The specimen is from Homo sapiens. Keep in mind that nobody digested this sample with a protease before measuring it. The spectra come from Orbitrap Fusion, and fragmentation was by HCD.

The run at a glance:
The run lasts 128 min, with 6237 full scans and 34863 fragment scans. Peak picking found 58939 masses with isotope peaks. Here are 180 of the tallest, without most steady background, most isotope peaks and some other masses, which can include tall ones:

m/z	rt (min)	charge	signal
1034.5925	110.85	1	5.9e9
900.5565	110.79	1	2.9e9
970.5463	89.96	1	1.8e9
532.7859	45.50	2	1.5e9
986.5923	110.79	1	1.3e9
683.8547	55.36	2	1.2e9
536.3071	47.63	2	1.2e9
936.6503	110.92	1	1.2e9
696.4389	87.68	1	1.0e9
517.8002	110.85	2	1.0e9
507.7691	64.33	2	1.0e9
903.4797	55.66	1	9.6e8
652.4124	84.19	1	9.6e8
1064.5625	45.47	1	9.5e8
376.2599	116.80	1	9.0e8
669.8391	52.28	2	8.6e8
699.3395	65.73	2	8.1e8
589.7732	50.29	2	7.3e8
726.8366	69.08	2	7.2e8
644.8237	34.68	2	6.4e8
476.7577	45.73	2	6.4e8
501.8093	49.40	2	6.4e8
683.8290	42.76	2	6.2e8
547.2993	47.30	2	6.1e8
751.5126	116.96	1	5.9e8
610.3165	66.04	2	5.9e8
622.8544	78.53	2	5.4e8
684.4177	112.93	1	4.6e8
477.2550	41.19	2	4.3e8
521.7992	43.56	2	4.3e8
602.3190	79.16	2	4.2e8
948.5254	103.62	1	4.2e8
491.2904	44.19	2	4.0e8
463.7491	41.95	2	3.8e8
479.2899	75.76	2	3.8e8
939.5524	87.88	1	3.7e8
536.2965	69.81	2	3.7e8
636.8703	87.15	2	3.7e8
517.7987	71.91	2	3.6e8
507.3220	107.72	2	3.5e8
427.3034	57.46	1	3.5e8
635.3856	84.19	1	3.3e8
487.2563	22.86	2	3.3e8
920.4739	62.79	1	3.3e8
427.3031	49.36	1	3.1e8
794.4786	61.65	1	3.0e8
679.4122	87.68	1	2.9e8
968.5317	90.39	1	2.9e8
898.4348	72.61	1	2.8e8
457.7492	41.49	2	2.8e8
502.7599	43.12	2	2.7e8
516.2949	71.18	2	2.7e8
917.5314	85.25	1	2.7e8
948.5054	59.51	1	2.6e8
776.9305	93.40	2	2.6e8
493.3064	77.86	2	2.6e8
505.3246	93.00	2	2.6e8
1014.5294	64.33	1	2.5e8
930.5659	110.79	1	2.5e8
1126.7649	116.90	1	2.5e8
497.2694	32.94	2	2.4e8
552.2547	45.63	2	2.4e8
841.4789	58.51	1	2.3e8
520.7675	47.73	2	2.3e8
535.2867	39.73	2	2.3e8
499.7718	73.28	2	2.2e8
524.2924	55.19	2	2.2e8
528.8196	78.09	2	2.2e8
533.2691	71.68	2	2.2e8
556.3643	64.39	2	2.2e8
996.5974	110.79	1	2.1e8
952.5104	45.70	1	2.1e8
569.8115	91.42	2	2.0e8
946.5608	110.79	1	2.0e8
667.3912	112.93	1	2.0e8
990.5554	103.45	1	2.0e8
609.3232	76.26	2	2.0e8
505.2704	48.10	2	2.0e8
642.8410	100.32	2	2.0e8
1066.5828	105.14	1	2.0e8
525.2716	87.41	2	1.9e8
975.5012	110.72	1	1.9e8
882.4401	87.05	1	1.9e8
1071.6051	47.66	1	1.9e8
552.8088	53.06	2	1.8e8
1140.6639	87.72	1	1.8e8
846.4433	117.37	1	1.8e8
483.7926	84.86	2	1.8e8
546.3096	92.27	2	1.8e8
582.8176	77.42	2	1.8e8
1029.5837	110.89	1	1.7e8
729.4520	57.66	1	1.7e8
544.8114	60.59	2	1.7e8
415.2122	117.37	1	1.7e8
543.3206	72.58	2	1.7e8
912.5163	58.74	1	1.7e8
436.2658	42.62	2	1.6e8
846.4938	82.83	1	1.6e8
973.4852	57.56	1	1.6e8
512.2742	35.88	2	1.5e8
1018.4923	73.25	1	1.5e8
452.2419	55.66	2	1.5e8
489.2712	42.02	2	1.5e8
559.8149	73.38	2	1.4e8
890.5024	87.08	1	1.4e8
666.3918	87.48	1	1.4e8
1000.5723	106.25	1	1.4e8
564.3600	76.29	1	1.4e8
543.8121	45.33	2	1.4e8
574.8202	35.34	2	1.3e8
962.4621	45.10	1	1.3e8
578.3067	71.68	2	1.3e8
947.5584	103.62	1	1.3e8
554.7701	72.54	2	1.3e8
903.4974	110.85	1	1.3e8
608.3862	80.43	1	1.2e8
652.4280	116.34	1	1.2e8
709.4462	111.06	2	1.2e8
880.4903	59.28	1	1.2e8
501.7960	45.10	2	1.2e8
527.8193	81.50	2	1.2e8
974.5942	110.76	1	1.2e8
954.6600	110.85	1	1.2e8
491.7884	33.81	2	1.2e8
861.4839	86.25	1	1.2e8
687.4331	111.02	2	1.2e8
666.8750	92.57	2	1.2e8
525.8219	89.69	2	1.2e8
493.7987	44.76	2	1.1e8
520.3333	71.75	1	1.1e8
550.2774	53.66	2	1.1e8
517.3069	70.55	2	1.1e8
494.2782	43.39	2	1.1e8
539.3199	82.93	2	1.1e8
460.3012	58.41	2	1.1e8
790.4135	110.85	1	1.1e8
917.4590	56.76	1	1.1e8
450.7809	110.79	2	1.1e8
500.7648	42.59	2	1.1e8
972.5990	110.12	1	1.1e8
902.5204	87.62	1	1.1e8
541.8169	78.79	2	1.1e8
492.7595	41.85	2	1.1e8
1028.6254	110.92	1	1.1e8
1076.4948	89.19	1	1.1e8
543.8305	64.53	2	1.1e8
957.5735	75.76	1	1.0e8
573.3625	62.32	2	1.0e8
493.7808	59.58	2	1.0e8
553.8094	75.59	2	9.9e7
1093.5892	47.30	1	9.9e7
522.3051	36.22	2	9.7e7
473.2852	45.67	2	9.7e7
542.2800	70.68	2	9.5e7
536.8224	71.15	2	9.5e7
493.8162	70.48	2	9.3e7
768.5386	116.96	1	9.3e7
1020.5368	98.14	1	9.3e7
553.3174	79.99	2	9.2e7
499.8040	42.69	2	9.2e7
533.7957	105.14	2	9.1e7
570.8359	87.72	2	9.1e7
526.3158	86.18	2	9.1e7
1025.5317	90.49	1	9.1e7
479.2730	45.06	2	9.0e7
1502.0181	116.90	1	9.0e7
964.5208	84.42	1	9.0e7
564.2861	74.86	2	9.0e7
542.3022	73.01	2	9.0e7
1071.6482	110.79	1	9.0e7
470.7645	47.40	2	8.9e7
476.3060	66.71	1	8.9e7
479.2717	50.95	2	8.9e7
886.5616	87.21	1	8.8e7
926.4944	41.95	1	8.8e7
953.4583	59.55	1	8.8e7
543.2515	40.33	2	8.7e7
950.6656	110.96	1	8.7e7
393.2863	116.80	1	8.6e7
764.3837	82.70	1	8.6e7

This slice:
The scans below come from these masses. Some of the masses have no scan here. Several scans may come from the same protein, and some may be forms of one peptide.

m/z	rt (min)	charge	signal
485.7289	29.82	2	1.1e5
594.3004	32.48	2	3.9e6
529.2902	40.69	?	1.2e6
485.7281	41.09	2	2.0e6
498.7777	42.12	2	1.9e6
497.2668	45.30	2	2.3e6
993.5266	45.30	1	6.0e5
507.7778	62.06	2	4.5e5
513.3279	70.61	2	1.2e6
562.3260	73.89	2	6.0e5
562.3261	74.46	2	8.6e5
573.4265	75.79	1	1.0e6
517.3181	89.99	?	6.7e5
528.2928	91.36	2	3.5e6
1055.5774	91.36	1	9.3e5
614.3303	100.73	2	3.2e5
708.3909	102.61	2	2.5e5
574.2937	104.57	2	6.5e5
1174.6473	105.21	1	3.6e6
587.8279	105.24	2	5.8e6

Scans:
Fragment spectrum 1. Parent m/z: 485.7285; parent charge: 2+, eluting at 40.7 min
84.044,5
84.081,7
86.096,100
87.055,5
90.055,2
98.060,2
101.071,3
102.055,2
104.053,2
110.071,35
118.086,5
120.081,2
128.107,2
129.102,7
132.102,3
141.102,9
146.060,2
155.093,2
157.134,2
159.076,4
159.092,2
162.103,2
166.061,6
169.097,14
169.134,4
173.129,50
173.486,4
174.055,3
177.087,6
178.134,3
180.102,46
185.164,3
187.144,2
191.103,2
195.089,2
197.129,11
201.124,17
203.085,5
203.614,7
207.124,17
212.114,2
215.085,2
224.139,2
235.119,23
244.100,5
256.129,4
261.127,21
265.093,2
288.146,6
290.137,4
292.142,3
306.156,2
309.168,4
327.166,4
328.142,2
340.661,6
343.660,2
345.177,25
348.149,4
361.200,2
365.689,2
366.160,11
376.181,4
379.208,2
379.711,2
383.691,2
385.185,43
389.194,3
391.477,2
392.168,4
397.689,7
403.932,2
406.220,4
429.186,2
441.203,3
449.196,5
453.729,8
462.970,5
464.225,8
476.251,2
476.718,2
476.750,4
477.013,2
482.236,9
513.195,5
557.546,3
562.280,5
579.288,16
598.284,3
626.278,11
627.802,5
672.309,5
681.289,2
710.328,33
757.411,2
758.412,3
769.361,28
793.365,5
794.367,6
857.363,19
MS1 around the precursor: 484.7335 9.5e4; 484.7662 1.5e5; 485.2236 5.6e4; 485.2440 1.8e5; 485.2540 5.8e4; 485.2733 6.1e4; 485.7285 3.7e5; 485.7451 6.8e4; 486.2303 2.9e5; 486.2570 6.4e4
Fragment annotation: [(90.055, "y1"), (177.087, "y2"), (345.177, "y4"), (482.236, "y5"), (579.288, "y6"), (710.328, "y7"), (857.363, "y8"), (429.186, "y8++"), (261.127, "b2"), (392.168, "b3"), (626.278, "b5"), (794.367, "b7"), (397.689, "b7++"), (441.203, "b8++"), (159.076, "y2-H2O"), (327.166, "y4-H2O"), (464.225, "y5-H2O"), (793.365, "y8-CH4SO"), (197.129, "b2-CH4SO"), (562.280, "b5-CH4SO"), (598.284, "a5"), (453.729, "precursor-CH4SO++"), (476.718, "precursor-H2O++"), (256.129, "internal-PAS"), (306.156, "internal-HPA"), (366.160, "internal-MPH"), (513.195, "internal-M[Oxidation]MPH"), (86.096, "Imm-L/I"), (104.053, "Imm-M"), (110.071, "Imm-H")]
Match: IM[Oxidation]MPHPASA
Match probability: 99%

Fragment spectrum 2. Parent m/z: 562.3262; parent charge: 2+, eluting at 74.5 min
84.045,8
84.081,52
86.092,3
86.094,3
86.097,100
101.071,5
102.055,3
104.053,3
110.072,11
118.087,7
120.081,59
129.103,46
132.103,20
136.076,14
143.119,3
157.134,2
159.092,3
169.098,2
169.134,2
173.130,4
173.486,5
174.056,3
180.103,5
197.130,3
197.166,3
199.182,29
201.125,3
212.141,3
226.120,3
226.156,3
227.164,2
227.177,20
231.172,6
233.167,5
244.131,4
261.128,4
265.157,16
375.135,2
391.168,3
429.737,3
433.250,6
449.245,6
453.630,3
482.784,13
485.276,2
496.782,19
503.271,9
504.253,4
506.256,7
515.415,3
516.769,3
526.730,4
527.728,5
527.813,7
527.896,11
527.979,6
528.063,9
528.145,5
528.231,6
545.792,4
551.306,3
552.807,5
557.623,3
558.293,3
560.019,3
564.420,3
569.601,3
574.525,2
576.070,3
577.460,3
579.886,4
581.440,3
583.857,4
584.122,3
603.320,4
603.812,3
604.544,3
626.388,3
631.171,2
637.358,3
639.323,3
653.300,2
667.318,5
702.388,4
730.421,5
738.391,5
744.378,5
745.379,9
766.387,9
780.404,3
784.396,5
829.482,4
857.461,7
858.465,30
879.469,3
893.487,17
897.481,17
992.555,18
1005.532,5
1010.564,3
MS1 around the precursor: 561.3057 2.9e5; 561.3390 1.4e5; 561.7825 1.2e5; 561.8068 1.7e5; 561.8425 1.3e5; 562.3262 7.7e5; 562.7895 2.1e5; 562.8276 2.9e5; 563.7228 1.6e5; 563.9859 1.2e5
Fragment annotation: [(132.103, "y1"), (231.172, "y2"), (637.358, "y5"), (784.396, "y6"), (897.481, "y7"), (449.245, "y7++"), (1010.564, "y8"), (227.177, "b2"), (730.421, "b6"), (893.487, "b7"), (992.555, "b8"), (496.782, "b8++"), (766.387, "y6-H2O"), (879.469, "y7-H2O"), (829.482, "b7-CH4SO"), (199.182, "a2"), (391.168, "internal-M[Oxidation]KD"), (504.253, "internal-LM[Oxidation]KD"), (84.081, "Imm-K-NH3"), (86.097, "Imm-L/I"), (104.053, "Imm-M"), (136.076, "Imm-Y")]
Match: LLLM[Oxidation]KDYVL
Match probability: 99%

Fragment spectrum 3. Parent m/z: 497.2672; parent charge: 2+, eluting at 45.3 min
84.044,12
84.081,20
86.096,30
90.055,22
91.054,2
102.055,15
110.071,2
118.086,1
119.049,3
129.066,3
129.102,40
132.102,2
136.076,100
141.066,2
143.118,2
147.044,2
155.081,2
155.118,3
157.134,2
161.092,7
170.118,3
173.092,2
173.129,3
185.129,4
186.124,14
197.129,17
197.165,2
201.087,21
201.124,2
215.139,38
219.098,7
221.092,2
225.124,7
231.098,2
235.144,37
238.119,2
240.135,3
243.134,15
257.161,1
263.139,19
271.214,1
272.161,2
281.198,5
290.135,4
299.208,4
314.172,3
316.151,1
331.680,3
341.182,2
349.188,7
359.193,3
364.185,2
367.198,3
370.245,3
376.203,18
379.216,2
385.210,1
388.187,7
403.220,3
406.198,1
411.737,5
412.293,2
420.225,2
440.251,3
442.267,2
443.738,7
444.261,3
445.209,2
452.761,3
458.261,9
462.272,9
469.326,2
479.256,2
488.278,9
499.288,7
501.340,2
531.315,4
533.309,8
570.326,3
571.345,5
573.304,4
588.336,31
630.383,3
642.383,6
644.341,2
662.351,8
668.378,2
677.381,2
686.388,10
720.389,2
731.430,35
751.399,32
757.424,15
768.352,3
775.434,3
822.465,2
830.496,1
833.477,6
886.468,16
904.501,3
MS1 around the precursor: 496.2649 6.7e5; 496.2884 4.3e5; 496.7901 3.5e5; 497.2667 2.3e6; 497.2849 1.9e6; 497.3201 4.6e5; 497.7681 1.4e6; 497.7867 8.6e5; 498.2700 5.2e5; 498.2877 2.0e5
Fragment annotation: [(90.055, "y1"), (219.098, "y2"), (290.135, "y3"), (403.220, "y4"), (531.315, "y5"), (588.336, "y6"), (751.399, "y7"), (376.203, "y7++"), (243.134, "b2"), (406.198, "b3"), (775.434, "b7"), (201.087, "y2-H2O"), (385.210, "y4-H2O"), (570.326, "y6-H2O"), (367.198, "y7-H2O++"), (225.124, "b2-H2O"), (388.187, "b3-H2O"), (445.209, "b4-H2O"), (573.304, "b5-H2O"), (686.388, "b6-H2O"), (757.424, "b7-H2O"), (379.216, "b7-H2O++"), (886.468, "b8-H2O"), (443.738, "b8-H2O++"), (102.055, "a1"), (215.139, "a2"), (157.134, "internal-IA-CO"), (185.129, "internal-IA"), (186.124, "internal-GK"), (221.092, "internal-YG"), (299.208, "internal-GKI"), (314.172, "internal-IAE"), (349.188, "internal-YGK"), (370.245, "internal-GKIA"), (442.267, "internal-KIAE"), (462.272, "internal-LYGK"), (84.044, "Imm-E-H2O"), (84.081, "Imm-K-NH3"), (86.096, "Imm-L/I"), (136.076, "Imm-Y")]
Match: ELYGKIAEA
Match probability: 99%
Probable co-eluting peptide: YVTEKVLAA/2 at m/z 497.29, with y2 161.092, b2 263.139, b3 364.185, y5 501.340, y6 630.383, b6 720.389, y7 731.430, y8 830.496, b7 833.477

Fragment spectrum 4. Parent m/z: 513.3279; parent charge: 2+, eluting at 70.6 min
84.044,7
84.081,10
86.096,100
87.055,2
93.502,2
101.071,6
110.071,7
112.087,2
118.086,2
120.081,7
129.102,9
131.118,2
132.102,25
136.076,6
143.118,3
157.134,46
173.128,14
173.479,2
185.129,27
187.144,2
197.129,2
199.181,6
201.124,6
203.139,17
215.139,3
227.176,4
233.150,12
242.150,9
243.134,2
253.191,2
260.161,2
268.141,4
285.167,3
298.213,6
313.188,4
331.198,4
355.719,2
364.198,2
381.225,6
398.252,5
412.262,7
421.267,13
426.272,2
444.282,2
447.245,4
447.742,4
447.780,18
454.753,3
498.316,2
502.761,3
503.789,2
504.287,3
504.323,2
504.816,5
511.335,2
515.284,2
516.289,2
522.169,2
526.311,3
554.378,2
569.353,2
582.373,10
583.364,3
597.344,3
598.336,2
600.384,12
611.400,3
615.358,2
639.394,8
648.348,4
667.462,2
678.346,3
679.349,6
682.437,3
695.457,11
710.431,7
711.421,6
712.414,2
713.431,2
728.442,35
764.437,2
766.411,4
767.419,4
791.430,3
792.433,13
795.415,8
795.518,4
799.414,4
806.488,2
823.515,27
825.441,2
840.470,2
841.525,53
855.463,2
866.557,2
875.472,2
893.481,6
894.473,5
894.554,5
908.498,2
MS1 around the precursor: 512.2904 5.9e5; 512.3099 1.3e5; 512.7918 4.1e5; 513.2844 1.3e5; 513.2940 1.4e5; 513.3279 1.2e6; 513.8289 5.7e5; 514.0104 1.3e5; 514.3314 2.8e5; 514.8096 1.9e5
Fragment annotation: [(132.102, "y1"), (203.139, "y2"), (331.198, "y3"), (444.282, "y4"), (600.384, "y5"), (728.442, "y6"), (841.525, "y7"), (421.267, "y7++"), (185.129, "b2"), (298.213, "b3"), (426.272, "b4"), (582.373, "b5"), (695.457, "b6"), (823.515, "b7"), (412.262, "b7++"), (894.554, "b8"), (447.780, "b8++"), (313.188, "y3-H2O"), (711.421, "y6-NH3"), (806.488, "b7-NH3"), (157.134, "a2"), (554.378, "a5"), (667.462, "a6"), (795.518, "a7"), (866.557, "a8"), (504.323, "precursor-H2O++"), (504.816, "precursor-NH3++"), (199.181, "internal-LL-CO"), (227.176, "internal-LL"), (242.150, "internal-LQ"), (285.167, "internal-QR"), (398.252, "internal-LQR"), (511.335, "internal-LLQR"), (526.311, "internal-QRIQ"), (84.044, "Imm-Q-NH3"), (86.096, "Imm-L/I"), (101.071, "Imm-Q"), (112.087, "Imm-R-NH3")]
Match: ALLQRIQAL
Match probability: 99%

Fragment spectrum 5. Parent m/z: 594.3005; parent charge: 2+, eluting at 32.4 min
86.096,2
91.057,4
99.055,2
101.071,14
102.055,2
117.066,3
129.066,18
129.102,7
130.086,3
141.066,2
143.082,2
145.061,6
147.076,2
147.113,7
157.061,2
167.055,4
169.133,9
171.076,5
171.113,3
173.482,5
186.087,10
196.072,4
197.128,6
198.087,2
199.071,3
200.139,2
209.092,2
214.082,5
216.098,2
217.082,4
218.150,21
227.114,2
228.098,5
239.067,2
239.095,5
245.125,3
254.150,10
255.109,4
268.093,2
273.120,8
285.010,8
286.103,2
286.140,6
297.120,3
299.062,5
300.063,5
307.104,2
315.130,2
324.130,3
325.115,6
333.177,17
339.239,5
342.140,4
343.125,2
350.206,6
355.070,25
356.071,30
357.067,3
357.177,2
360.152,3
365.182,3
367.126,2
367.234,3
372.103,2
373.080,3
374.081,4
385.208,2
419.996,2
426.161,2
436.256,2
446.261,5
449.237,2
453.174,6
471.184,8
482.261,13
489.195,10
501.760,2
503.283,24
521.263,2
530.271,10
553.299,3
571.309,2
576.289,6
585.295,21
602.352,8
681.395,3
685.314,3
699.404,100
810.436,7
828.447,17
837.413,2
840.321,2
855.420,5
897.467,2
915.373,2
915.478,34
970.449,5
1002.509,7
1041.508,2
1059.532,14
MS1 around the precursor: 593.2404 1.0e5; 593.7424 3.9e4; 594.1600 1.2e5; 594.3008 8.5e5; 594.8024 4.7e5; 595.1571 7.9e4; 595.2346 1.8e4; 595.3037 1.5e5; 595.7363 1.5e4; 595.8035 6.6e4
Fragment annotation: none made
Match: unassigned

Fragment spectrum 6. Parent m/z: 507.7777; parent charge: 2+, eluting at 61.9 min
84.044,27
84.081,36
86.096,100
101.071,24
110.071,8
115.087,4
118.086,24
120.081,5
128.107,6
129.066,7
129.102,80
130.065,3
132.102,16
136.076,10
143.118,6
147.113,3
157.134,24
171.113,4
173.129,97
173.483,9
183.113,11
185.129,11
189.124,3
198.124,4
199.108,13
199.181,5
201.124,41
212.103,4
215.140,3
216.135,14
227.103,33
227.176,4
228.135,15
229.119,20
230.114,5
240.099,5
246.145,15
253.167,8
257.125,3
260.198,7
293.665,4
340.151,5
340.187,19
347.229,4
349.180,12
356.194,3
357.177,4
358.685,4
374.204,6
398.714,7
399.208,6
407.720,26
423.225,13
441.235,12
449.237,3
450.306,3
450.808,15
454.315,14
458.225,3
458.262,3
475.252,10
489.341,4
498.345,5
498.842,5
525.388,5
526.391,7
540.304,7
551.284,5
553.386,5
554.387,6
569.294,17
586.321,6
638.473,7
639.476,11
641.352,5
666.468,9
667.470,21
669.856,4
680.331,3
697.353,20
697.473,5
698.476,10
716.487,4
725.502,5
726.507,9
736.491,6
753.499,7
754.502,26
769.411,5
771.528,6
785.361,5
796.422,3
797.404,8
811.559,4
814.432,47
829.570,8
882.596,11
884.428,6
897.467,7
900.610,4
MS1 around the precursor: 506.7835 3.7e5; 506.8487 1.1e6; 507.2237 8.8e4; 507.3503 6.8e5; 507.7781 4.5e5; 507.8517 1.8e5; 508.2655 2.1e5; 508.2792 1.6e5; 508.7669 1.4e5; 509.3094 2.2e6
Fragment annotation: [(118.086, "y1"), (246.145, "y2"), (374.204, "y3"), (475.252, "y4"), (814.432, "y7"), (201.124, "b2"), (540.304, "b5"), (641.352, "b6"), (769.411, "b7"), (897.467, "b8"), (228.135, "y2-H2O"), (229.119, "y2-NH3"), (356.194, "y3-H2O"), (357.177, "y3-NH3"), (458.225, "y4-NH3"), (796.422, "y7-H2O"), (797.404, "y7-NH3"), (183.113, "b2-H2O"), (173.129, "a2"), (340.187, "internal-PEL"), (441.235, "internal-PELT"), (569.294, "internal-PELTQ"), (697.353, "internal-PELTQQ"), (84.044, "Imm-E-H2O"), (86.096, "Imm-L/I"), (101.071, "Imm-Q")]
Match: TVPELTQQV
Match probability: 99%
Probable co-eluting peptide: ALIRVISKL/2 at m/z 506.85, with y1 132.102, b2 185.129, y2 260.198, y3 347.229, b4 454.315, b5 553.386, b6 666.468, b7 753.499

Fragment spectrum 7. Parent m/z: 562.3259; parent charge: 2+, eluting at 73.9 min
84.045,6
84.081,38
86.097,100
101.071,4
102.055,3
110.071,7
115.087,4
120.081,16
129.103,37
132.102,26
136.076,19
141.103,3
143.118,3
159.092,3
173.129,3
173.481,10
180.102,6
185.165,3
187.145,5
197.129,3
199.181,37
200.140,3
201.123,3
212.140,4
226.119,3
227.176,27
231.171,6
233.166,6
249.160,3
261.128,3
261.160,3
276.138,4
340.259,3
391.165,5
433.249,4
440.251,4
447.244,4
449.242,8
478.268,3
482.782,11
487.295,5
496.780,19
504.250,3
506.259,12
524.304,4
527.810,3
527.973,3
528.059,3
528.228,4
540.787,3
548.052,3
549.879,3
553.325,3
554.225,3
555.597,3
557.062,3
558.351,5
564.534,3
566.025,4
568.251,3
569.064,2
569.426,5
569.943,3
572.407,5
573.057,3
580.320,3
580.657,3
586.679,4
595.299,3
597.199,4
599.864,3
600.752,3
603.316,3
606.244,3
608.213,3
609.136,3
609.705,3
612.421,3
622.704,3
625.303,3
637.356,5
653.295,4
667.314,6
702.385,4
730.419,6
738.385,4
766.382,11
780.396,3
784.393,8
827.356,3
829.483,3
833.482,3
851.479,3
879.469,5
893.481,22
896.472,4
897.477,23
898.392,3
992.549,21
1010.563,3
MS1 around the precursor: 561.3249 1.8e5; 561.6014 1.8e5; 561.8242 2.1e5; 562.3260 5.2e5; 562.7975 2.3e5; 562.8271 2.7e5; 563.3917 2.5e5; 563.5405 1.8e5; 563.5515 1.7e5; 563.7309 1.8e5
Same precursor as scan 2. The peaks in common include scan 2's b8++, y1, y2, y5, y6, y7, y7++ and y8.
Fragment annotation: [(132.102, "y1"), (231.171, "y2"), (637.356, "y5"), (784.393, "y6"), (897.477, "y7"), (449.242, "y7++"), (1010.563, "y8"), (227.176, "b2"), (340.259, "b3"), (487.295, "b4"), (730.419, "b6"), (893.481, "b7"), (447.244, "b7++"), (992.549, "b8"), (496.780, "b8++"), (766.382, "y6-H2O"), (833.482, "y7-CH4SO"), (879.469, "y7-H2O"), (829.483, "b7-CH4SO"), (199.181, "a2"), (553.325, "precursor-H2O++"), (261.128, "internal-LM[Oxidation]"), (276.138, "internal-M[Oxidation]K"), (391.165, "internal-M[Oxidation]KD"), (504.250, "internal-LM[Oxidation]KD"), (506.259, "internal-KDYV"), (554.225, "internal-M[Oxidation]KDY"), (84.081, "Imm-K-NH3"), (86.097, "Imm-L/I"), (136.076, "Imm-Y")]
Match: LLLM[Oxidation]KDYVL
Match probability: 99%

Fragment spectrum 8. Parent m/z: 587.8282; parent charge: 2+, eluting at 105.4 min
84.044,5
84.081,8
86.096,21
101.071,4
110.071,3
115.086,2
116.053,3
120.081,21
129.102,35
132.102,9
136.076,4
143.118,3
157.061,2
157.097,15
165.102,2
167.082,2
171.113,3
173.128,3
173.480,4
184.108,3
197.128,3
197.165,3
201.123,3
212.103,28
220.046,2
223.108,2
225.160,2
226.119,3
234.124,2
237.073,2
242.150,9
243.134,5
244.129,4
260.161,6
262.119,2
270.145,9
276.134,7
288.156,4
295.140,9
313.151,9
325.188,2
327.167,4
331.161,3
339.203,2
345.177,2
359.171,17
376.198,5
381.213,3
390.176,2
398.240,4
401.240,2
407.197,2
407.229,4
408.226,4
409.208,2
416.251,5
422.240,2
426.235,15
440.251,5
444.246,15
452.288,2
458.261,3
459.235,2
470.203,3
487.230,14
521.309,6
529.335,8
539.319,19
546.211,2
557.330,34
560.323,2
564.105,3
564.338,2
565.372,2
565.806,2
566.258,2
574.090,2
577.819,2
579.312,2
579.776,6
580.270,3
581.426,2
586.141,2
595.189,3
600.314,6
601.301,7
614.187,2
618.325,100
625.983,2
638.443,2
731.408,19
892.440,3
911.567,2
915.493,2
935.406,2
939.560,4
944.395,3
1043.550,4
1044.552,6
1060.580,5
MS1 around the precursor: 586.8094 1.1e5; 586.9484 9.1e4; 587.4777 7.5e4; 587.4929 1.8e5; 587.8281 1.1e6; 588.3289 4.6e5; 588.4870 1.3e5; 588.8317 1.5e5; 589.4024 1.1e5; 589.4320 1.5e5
Fragment annotation: [(132.102, "y1"), (260.161, "y2"), (407.229, "y3"), (618.325, "y5"), (731.408, "y6"), (157.097, "b2"), (244.129, "b3"), (331.161, "b4"), (444.246, "b5"), (557.330, "b6"), (915.493, "b9"), (1043.550, "b10"), (242.150, "y2-H2O"), (243.134, "y2-NH3"), (601.301, "y5-NH3"), (226.119, "b3-H2O"), (313.151, "b4-H2O"), (426.235, "b5-H2O"), (539.319, "b6-H2O"), (129.102, "a2"), (416.251, "a5"), (529.335, "a6"), (579.312, "precursor-NH3++"), (173.128, "internal-SI-CO"), (184.108, "internal-PN-CO"), (201.123, "internal-SI"), (212.103, "internal-PN"), (234.124, "internal-NF-CO"), (262.119, "internal-NF"), (270.145, "internal-SSI-H2O"), (276.134, "internal-FQ"), (288.156, "internal-SSI"), (325.188, "internal-IPN"), (359.171, "internal-PNF"), (390.176, "internal-NFQ"), (401.240, "internal-SSII"), (487.230, "internal-PNFQ"), (84.044, "Imm-Q-NH3"), (86.096, "Imm-L/I"), (101.071, "Imm-Q"), (120.081, "Imm-F")]
Match: GVSSIIPNFQI
Match probability: 99%

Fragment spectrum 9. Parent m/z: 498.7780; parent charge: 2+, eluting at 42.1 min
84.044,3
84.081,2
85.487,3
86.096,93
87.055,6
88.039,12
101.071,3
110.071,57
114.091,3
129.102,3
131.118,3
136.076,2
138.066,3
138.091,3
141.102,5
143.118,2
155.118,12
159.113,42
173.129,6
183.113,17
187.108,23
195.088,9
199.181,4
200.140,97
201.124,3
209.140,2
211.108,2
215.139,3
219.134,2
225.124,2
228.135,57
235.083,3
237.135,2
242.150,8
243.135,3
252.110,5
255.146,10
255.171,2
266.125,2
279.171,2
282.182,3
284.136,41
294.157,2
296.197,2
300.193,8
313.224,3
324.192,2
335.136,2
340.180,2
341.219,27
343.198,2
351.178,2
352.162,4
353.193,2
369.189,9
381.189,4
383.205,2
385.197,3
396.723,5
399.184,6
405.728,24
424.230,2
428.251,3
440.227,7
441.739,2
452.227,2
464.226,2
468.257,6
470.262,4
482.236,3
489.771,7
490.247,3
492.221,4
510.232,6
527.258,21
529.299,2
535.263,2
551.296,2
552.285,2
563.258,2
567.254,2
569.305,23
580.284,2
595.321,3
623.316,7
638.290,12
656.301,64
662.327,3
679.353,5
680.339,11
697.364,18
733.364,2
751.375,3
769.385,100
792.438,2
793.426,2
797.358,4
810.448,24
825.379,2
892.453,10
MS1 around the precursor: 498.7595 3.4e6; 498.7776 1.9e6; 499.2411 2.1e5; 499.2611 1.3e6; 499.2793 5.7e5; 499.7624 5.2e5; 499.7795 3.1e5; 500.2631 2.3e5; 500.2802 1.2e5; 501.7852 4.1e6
Fragment annotation: [(255.146, "y2"), (369.189, "y3"), (468.257, "y4"), (569.305, "y5"), (697.364, "y6"), (810.448, "y7"), (405.728, "y7++"), (187.108, "b2"), (300.193, "b3"), (428.251, "b4"), (529.299, "b5"), (237.135, "y2-H2O"), (351.178, "y3-H2O"), (352.162, "y3-NH3"), (551.296, "y5-H2O"), (679.353, "y6-H2O"), (680.339, "y6-NH3"), (340.180, "y6-H2O++"), (792.438, "y7-H2O"), (793.426, "y7-NH3"), (396.723, "y7-H2O++"), (282.182, "b3-H2O"), (159.113, "a2"), (489.771, "precursor-H2O++"), (343.198, "internal-IQT"), (452.227, "internal-TVNH"), (84.044, "Imm-Q-NH3"), (86.096, "Imm-L/I"), (87.055, "Imm-N"), (101.071, "Imm-Q"), (110.071, "Imm-H")]
Match: SVIQTVNHV
Match probability: 99%
Probable co-eluting peptide: NLIESGVHGA/2 at m/z 498.76, with b2 228.135, y3 284.136, b3 341.219, y4 383.205, y5 440.227, b4 470.262, y6 527.258, y7 656.301, y8 769.385

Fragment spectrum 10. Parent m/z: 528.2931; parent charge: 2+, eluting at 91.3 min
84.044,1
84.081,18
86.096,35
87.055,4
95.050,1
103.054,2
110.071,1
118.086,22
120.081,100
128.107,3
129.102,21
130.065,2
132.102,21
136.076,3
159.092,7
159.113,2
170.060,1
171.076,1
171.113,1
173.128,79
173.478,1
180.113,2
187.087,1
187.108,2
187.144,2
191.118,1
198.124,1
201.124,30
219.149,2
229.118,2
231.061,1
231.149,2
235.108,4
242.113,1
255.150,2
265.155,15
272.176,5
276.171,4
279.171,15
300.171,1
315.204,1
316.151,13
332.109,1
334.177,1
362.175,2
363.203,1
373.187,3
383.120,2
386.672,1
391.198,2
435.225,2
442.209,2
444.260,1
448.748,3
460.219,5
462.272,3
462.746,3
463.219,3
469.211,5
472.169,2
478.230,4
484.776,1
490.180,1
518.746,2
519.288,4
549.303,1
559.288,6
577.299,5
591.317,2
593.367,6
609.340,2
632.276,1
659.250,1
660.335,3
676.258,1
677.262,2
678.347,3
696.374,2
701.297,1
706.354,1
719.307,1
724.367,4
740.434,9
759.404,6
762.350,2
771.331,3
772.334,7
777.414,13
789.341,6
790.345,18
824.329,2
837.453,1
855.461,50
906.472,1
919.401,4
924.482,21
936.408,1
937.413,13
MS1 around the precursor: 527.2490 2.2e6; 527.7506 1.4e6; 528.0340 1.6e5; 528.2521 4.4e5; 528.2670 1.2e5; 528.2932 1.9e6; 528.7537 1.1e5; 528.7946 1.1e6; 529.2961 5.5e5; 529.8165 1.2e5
Fragment annotation: [(132.102, "y1"), (279.171, "y2"), (593.367, "y5"), (740.434, "y6"), (855.461, "y7"), (484.776, "y8++"), (201.124, "b2"), (316.151, "b3"), (463.219, "b4"), (591.317, "b5"), (678.347, "b6"), (777.414, "b7"), (924.482, "b8"), (462.746, "b8++"), (837.453, "y7-H2O"), (660.335, "b6-H2O"), (759.404, "b7-H2O"), (906.472, "b8-H2O"), (173.128, "a2"), (435.225, "a4"), (519.288, "precursor-H2O++"), (159.113, "internal-SV-CO"), (187.108, "internal-SV"), (229.118, "internal-LD"), (276.171, "internal-FK"), (315.204, "internal-KSV"), (334.177, "internal-SVF"), (363.203, "internal-FKS"), (391.198, "internal-DFK"), (462.272, "internal-FKSV"), (478.230, "internal-DFKS"), (84.081, "Imm-K-NH3"), (86.096, "Imm-L/I"), (120.081, "Imm-F")]
Match: SLDFKSVFL
Match probability: 99%

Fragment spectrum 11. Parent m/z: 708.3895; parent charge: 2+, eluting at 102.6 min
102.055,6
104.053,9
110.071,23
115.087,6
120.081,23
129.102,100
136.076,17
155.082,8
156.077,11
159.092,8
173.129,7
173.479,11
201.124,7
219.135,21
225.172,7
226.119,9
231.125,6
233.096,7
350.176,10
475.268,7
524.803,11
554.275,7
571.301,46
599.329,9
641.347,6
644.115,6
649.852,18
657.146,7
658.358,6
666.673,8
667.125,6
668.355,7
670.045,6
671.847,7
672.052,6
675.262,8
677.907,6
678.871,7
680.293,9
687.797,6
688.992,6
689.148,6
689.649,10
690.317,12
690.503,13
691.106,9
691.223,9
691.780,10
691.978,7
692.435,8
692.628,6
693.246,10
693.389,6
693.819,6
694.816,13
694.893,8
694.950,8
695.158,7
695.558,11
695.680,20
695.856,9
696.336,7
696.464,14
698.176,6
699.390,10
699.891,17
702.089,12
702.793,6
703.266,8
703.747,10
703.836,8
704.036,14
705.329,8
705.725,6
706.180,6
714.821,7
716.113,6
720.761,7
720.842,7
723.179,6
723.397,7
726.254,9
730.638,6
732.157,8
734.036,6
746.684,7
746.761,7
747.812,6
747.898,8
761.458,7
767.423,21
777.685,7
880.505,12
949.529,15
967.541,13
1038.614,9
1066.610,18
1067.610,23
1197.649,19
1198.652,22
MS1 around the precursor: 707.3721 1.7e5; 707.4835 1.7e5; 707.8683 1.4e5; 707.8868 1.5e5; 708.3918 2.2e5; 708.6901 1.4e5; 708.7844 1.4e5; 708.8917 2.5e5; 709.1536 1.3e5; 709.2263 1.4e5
Fragment annotation: [(219.135, "y2"), (350.176, "y3"), (571.301, "b4"), (668.355, "b5"), (767.423, "b6"), (880.505, "b7"), (967.541, "b8"), (1066.610, "b9"), (1197.649, "b10"), (599.329, "b10++"), (649.852, "b11++"), (201.124, "y2-H2O"), (554.275, "b4-NH3"), (949.529, "b8-H2O"), (475.268, "b8-H2O++"), (524.803, "b9-H2O++"), (1038.614, "a9"), (699.390, "precursor-H2O++"), (104.053, "Imm-M"), (159.092, "Imm-W"), (699.891, "precursor-H2O++ isotope"), (1067.610, "b9 isotope"), (1198.652, "b10 isotope")]
Match: RIWDPVLSVMTV
Match probability: 99%

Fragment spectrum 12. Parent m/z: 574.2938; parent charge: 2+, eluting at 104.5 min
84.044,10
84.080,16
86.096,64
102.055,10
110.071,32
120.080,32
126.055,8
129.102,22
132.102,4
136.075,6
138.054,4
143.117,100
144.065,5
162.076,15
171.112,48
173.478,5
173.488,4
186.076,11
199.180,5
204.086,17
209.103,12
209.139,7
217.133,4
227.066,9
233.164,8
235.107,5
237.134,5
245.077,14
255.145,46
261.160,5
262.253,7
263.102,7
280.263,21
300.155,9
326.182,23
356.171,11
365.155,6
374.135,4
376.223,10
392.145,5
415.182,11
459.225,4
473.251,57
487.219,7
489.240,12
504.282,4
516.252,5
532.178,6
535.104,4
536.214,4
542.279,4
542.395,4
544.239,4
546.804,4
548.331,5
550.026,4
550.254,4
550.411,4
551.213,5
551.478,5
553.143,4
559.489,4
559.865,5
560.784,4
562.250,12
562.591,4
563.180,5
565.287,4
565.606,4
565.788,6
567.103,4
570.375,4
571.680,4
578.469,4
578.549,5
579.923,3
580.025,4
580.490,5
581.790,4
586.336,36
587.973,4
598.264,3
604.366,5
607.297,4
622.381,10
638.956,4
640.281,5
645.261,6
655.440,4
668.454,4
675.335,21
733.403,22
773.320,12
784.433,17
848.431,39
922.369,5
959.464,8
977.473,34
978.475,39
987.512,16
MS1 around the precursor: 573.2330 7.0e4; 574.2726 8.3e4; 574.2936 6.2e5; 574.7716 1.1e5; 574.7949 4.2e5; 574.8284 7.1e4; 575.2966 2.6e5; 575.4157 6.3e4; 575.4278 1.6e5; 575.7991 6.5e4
Fragment annotation: [(255.145, "y2"), (326.182, "y3"), (473.251, "y4"), (586.336, "y5"), (733.403, "y6"), (848.431, "y7"), (977.473, "y8"), (489.240, "y8++"), (171.112, "b2"), (300.155, "b3"), (415.182, "b4"), (562.250, "b5"), (675.335, "b6"), (237.134, "y2-H2O"), (959.464, "y8-H2O"), (544.239, "b5-H2O"), (143.117, "a2"), (565.287, "precursor-H2O++"), (209.103, "internal-AH"), (227.066, "internal-ED-H2O"), (233.164, "internal-FI-CO"), (235.107, "internal-DF-CO"), (245.077, "internal-ED"), (261.160, "internal-FI"), (263.102, "internal-DF"), (356.171, "internal-FAH"), (374.135, "internal-EDF-H2O"), (392.145, "internal-EDF"), (84.044, "Imm-E-H2O"), (86.096, "Imm-L/I"), (102.055, "Imm-E"), (110.071, "Imm-H"), (120.080, "Imm-F"), (565.788, "precursor-H2O++ isotope"), (978.475, "y8 isotope")]
Match: GLEDFIFAHV
Match probability: 99%

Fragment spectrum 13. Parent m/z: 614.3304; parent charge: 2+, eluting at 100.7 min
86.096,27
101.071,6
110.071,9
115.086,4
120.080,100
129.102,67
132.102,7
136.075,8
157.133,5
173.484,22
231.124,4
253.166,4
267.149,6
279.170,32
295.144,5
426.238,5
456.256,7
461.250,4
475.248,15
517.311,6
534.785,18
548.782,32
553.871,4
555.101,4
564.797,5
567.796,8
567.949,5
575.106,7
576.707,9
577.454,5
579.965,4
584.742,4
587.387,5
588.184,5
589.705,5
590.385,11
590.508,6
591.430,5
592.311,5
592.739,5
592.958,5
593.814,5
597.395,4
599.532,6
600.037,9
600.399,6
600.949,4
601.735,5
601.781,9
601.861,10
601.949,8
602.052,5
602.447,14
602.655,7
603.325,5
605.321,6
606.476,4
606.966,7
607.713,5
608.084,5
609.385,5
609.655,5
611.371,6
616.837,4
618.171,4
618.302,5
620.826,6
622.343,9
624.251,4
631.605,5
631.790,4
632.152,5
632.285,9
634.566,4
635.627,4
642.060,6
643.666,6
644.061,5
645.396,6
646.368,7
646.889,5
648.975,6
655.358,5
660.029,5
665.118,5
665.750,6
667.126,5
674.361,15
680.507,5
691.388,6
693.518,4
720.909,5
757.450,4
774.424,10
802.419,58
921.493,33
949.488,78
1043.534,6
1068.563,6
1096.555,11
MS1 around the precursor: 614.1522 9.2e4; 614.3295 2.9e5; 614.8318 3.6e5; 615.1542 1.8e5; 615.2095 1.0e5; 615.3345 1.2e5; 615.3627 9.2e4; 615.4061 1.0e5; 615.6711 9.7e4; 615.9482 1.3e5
Fragment annotation: [(132.102, "y1"), (279.170, "y2"), (426.238, "y3"), (1043.534, "y8"), (456.256, "b4"), (603.325, "b5"), (674.361, "b6"), (802.419, "b7"), (949.488, "b8"), (475.248, "b8++"), (1096.555, "b9"), (548.782, "b9++"), (157.133, "a2"), (646.368, "a6"), (774.424, "a7"), (921.493, "a8"), (1068.563, "a9"), (605.321, "precursor-H2O++"), (267.149, "internal-FF-CO"), (295.144, "internal-FF"), (86.096, "Imm-L/I"), (101.071, "Imm-Q"), (120.080, "Imm-F")]
Match: ALDRFAQFFL
Match probability: 99%

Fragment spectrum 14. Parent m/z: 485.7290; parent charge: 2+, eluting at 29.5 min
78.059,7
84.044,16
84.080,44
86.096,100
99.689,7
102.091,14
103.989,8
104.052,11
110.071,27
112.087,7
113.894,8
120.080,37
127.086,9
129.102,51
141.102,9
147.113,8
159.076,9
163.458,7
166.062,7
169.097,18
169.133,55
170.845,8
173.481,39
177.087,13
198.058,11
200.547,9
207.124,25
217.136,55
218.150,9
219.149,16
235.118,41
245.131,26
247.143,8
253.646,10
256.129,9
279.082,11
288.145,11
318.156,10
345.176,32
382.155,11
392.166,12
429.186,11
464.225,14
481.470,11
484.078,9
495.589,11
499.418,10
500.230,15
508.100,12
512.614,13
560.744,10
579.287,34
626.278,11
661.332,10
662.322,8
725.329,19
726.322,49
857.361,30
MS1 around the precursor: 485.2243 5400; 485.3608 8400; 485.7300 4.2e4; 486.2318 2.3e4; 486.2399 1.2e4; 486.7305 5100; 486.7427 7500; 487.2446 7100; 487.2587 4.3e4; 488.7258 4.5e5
The same precursor as scan 1, but 11 min earlier. A modification may sit on another residue here, which would move the fragments between the two sites. The peaks in common include that scan's b3, b5, y2, y4, y6, y8 and y8++.
Fragment annotation: [(177.087, "y2"), (345.176, "y4"), (579.287, "y6"), (726.322, "y7"), (857.361, "y8"), (429.186, "y8++"), (245.131, "b2"), (392.166, "b3"), (626.278, "b5"), (159.076, "y2-H2O"), (464.225, "y5-H2O"), (662.322, "y7-CH4SO"), (217.136, "a2"), (256.129, "internal-PAS"), (382.155, "internal-M[Oxidation]PH"), (86.096, "Imm-L/I"), (104.052, "Imm-M"), (110.071, "Imm-H")]
Match: IMM[Oxidation]PHPASA
Match probability: 99%

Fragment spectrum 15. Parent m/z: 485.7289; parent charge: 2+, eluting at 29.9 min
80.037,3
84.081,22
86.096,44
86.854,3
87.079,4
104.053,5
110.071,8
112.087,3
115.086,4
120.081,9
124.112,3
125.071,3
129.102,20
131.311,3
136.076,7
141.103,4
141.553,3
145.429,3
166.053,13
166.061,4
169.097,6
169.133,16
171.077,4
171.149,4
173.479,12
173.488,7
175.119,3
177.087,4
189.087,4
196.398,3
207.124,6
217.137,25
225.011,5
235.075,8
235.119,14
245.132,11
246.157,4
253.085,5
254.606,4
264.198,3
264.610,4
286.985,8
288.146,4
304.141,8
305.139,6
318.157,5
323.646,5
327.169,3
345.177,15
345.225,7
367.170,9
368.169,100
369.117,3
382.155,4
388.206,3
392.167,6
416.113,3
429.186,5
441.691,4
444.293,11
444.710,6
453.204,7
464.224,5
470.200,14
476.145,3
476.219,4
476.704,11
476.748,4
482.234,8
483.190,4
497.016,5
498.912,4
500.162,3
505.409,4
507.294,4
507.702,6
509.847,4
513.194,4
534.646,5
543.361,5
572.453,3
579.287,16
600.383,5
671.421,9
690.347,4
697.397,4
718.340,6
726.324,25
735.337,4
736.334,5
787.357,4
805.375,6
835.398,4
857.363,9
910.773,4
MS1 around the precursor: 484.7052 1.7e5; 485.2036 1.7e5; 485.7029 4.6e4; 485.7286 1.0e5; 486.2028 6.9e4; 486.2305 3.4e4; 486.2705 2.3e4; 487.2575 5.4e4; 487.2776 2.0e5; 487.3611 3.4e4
The same precursor as scan 14 and at about the same time. Recurring here: that scan's b2, b3, y2, y4, y6, y7, y8 and y8++.
Fragment annotation: [(177.087, "y2"), (345.177, "y4"), (482.234, "y5"), (579.287, "y6"), (726.324, "y7"), (857.363, "y8"), (429.186, "y8++"), (245.132, "b2"), (392.167, "b3"), (327.169, "y4-H2O"), (464.224, "y5-H2O"), (217.137, "a2"), (382.155, "internal-M[Oxidation]PH"), (513.194, "internal-MM[Oxidation]PH"), (86.096, "Imm-L/I"), (104.053, "Imm-M"), (110.071, "Imm-H")]
Match: IMM[Oxidation]PHPASA
Match probability: 99%

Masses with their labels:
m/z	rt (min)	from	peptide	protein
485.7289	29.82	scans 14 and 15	IMM[Oxidation]PHPASA	MED17
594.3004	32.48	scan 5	unassigned	-
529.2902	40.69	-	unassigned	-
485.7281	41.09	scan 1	IM[Oxidation]MPHPASA	MED17
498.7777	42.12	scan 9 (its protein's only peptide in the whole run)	SVIQTVNHV	MNT (rests on one peptide)
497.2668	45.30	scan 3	ELYGKIAEA	GIPC1
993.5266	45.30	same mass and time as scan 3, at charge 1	ELYGKIAEA	GIPC1
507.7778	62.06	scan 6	TVPELTQQV	TUBB
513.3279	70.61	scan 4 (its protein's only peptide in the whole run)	ALLQRIQAL	FAM184B (rests on one peptide)
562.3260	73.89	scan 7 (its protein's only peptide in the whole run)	LLLM[Oxidation]KDYVL	TRAPPC12 (rests on one peptide)
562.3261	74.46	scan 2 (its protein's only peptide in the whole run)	LLLM[Oxidation]KDYVL	TRAPPC12 (rests on one peptide)
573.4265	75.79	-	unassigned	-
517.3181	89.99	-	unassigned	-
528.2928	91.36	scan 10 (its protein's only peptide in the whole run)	SLDFKSVFL	MEIOB (rests on one peptide)
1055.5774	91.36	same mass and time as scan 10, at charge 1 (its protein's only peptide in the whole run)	SLDFKSVFL	MEIOB (rests on one peptide)
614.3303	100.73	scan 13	ALDRFAQFFL	IDE
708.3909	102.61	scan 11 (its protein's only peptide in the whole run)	RIWDPVLSVMTV	STOML1 (rests on one peptide)
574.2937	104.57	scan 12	GLEDFIFAHV	GIPC1 (or a close relative)
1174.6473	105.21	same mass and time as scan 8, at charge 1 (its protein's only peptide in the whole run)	GVSSIIPNFQI	RNF138 (rests on one peptide)
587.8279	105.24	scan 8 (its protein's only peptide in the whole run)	GVSSIIPNFQI	RNF138 (rests on one peptide)

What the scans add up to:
- Scans 3 and 12: 2 peptides of PDZ domain-containing protein GIPC1 (GIPC1, O14908). These scans cover residues 81-89 and 118-127 of its 333 residues. 1 of the peptides could also come from a close relative.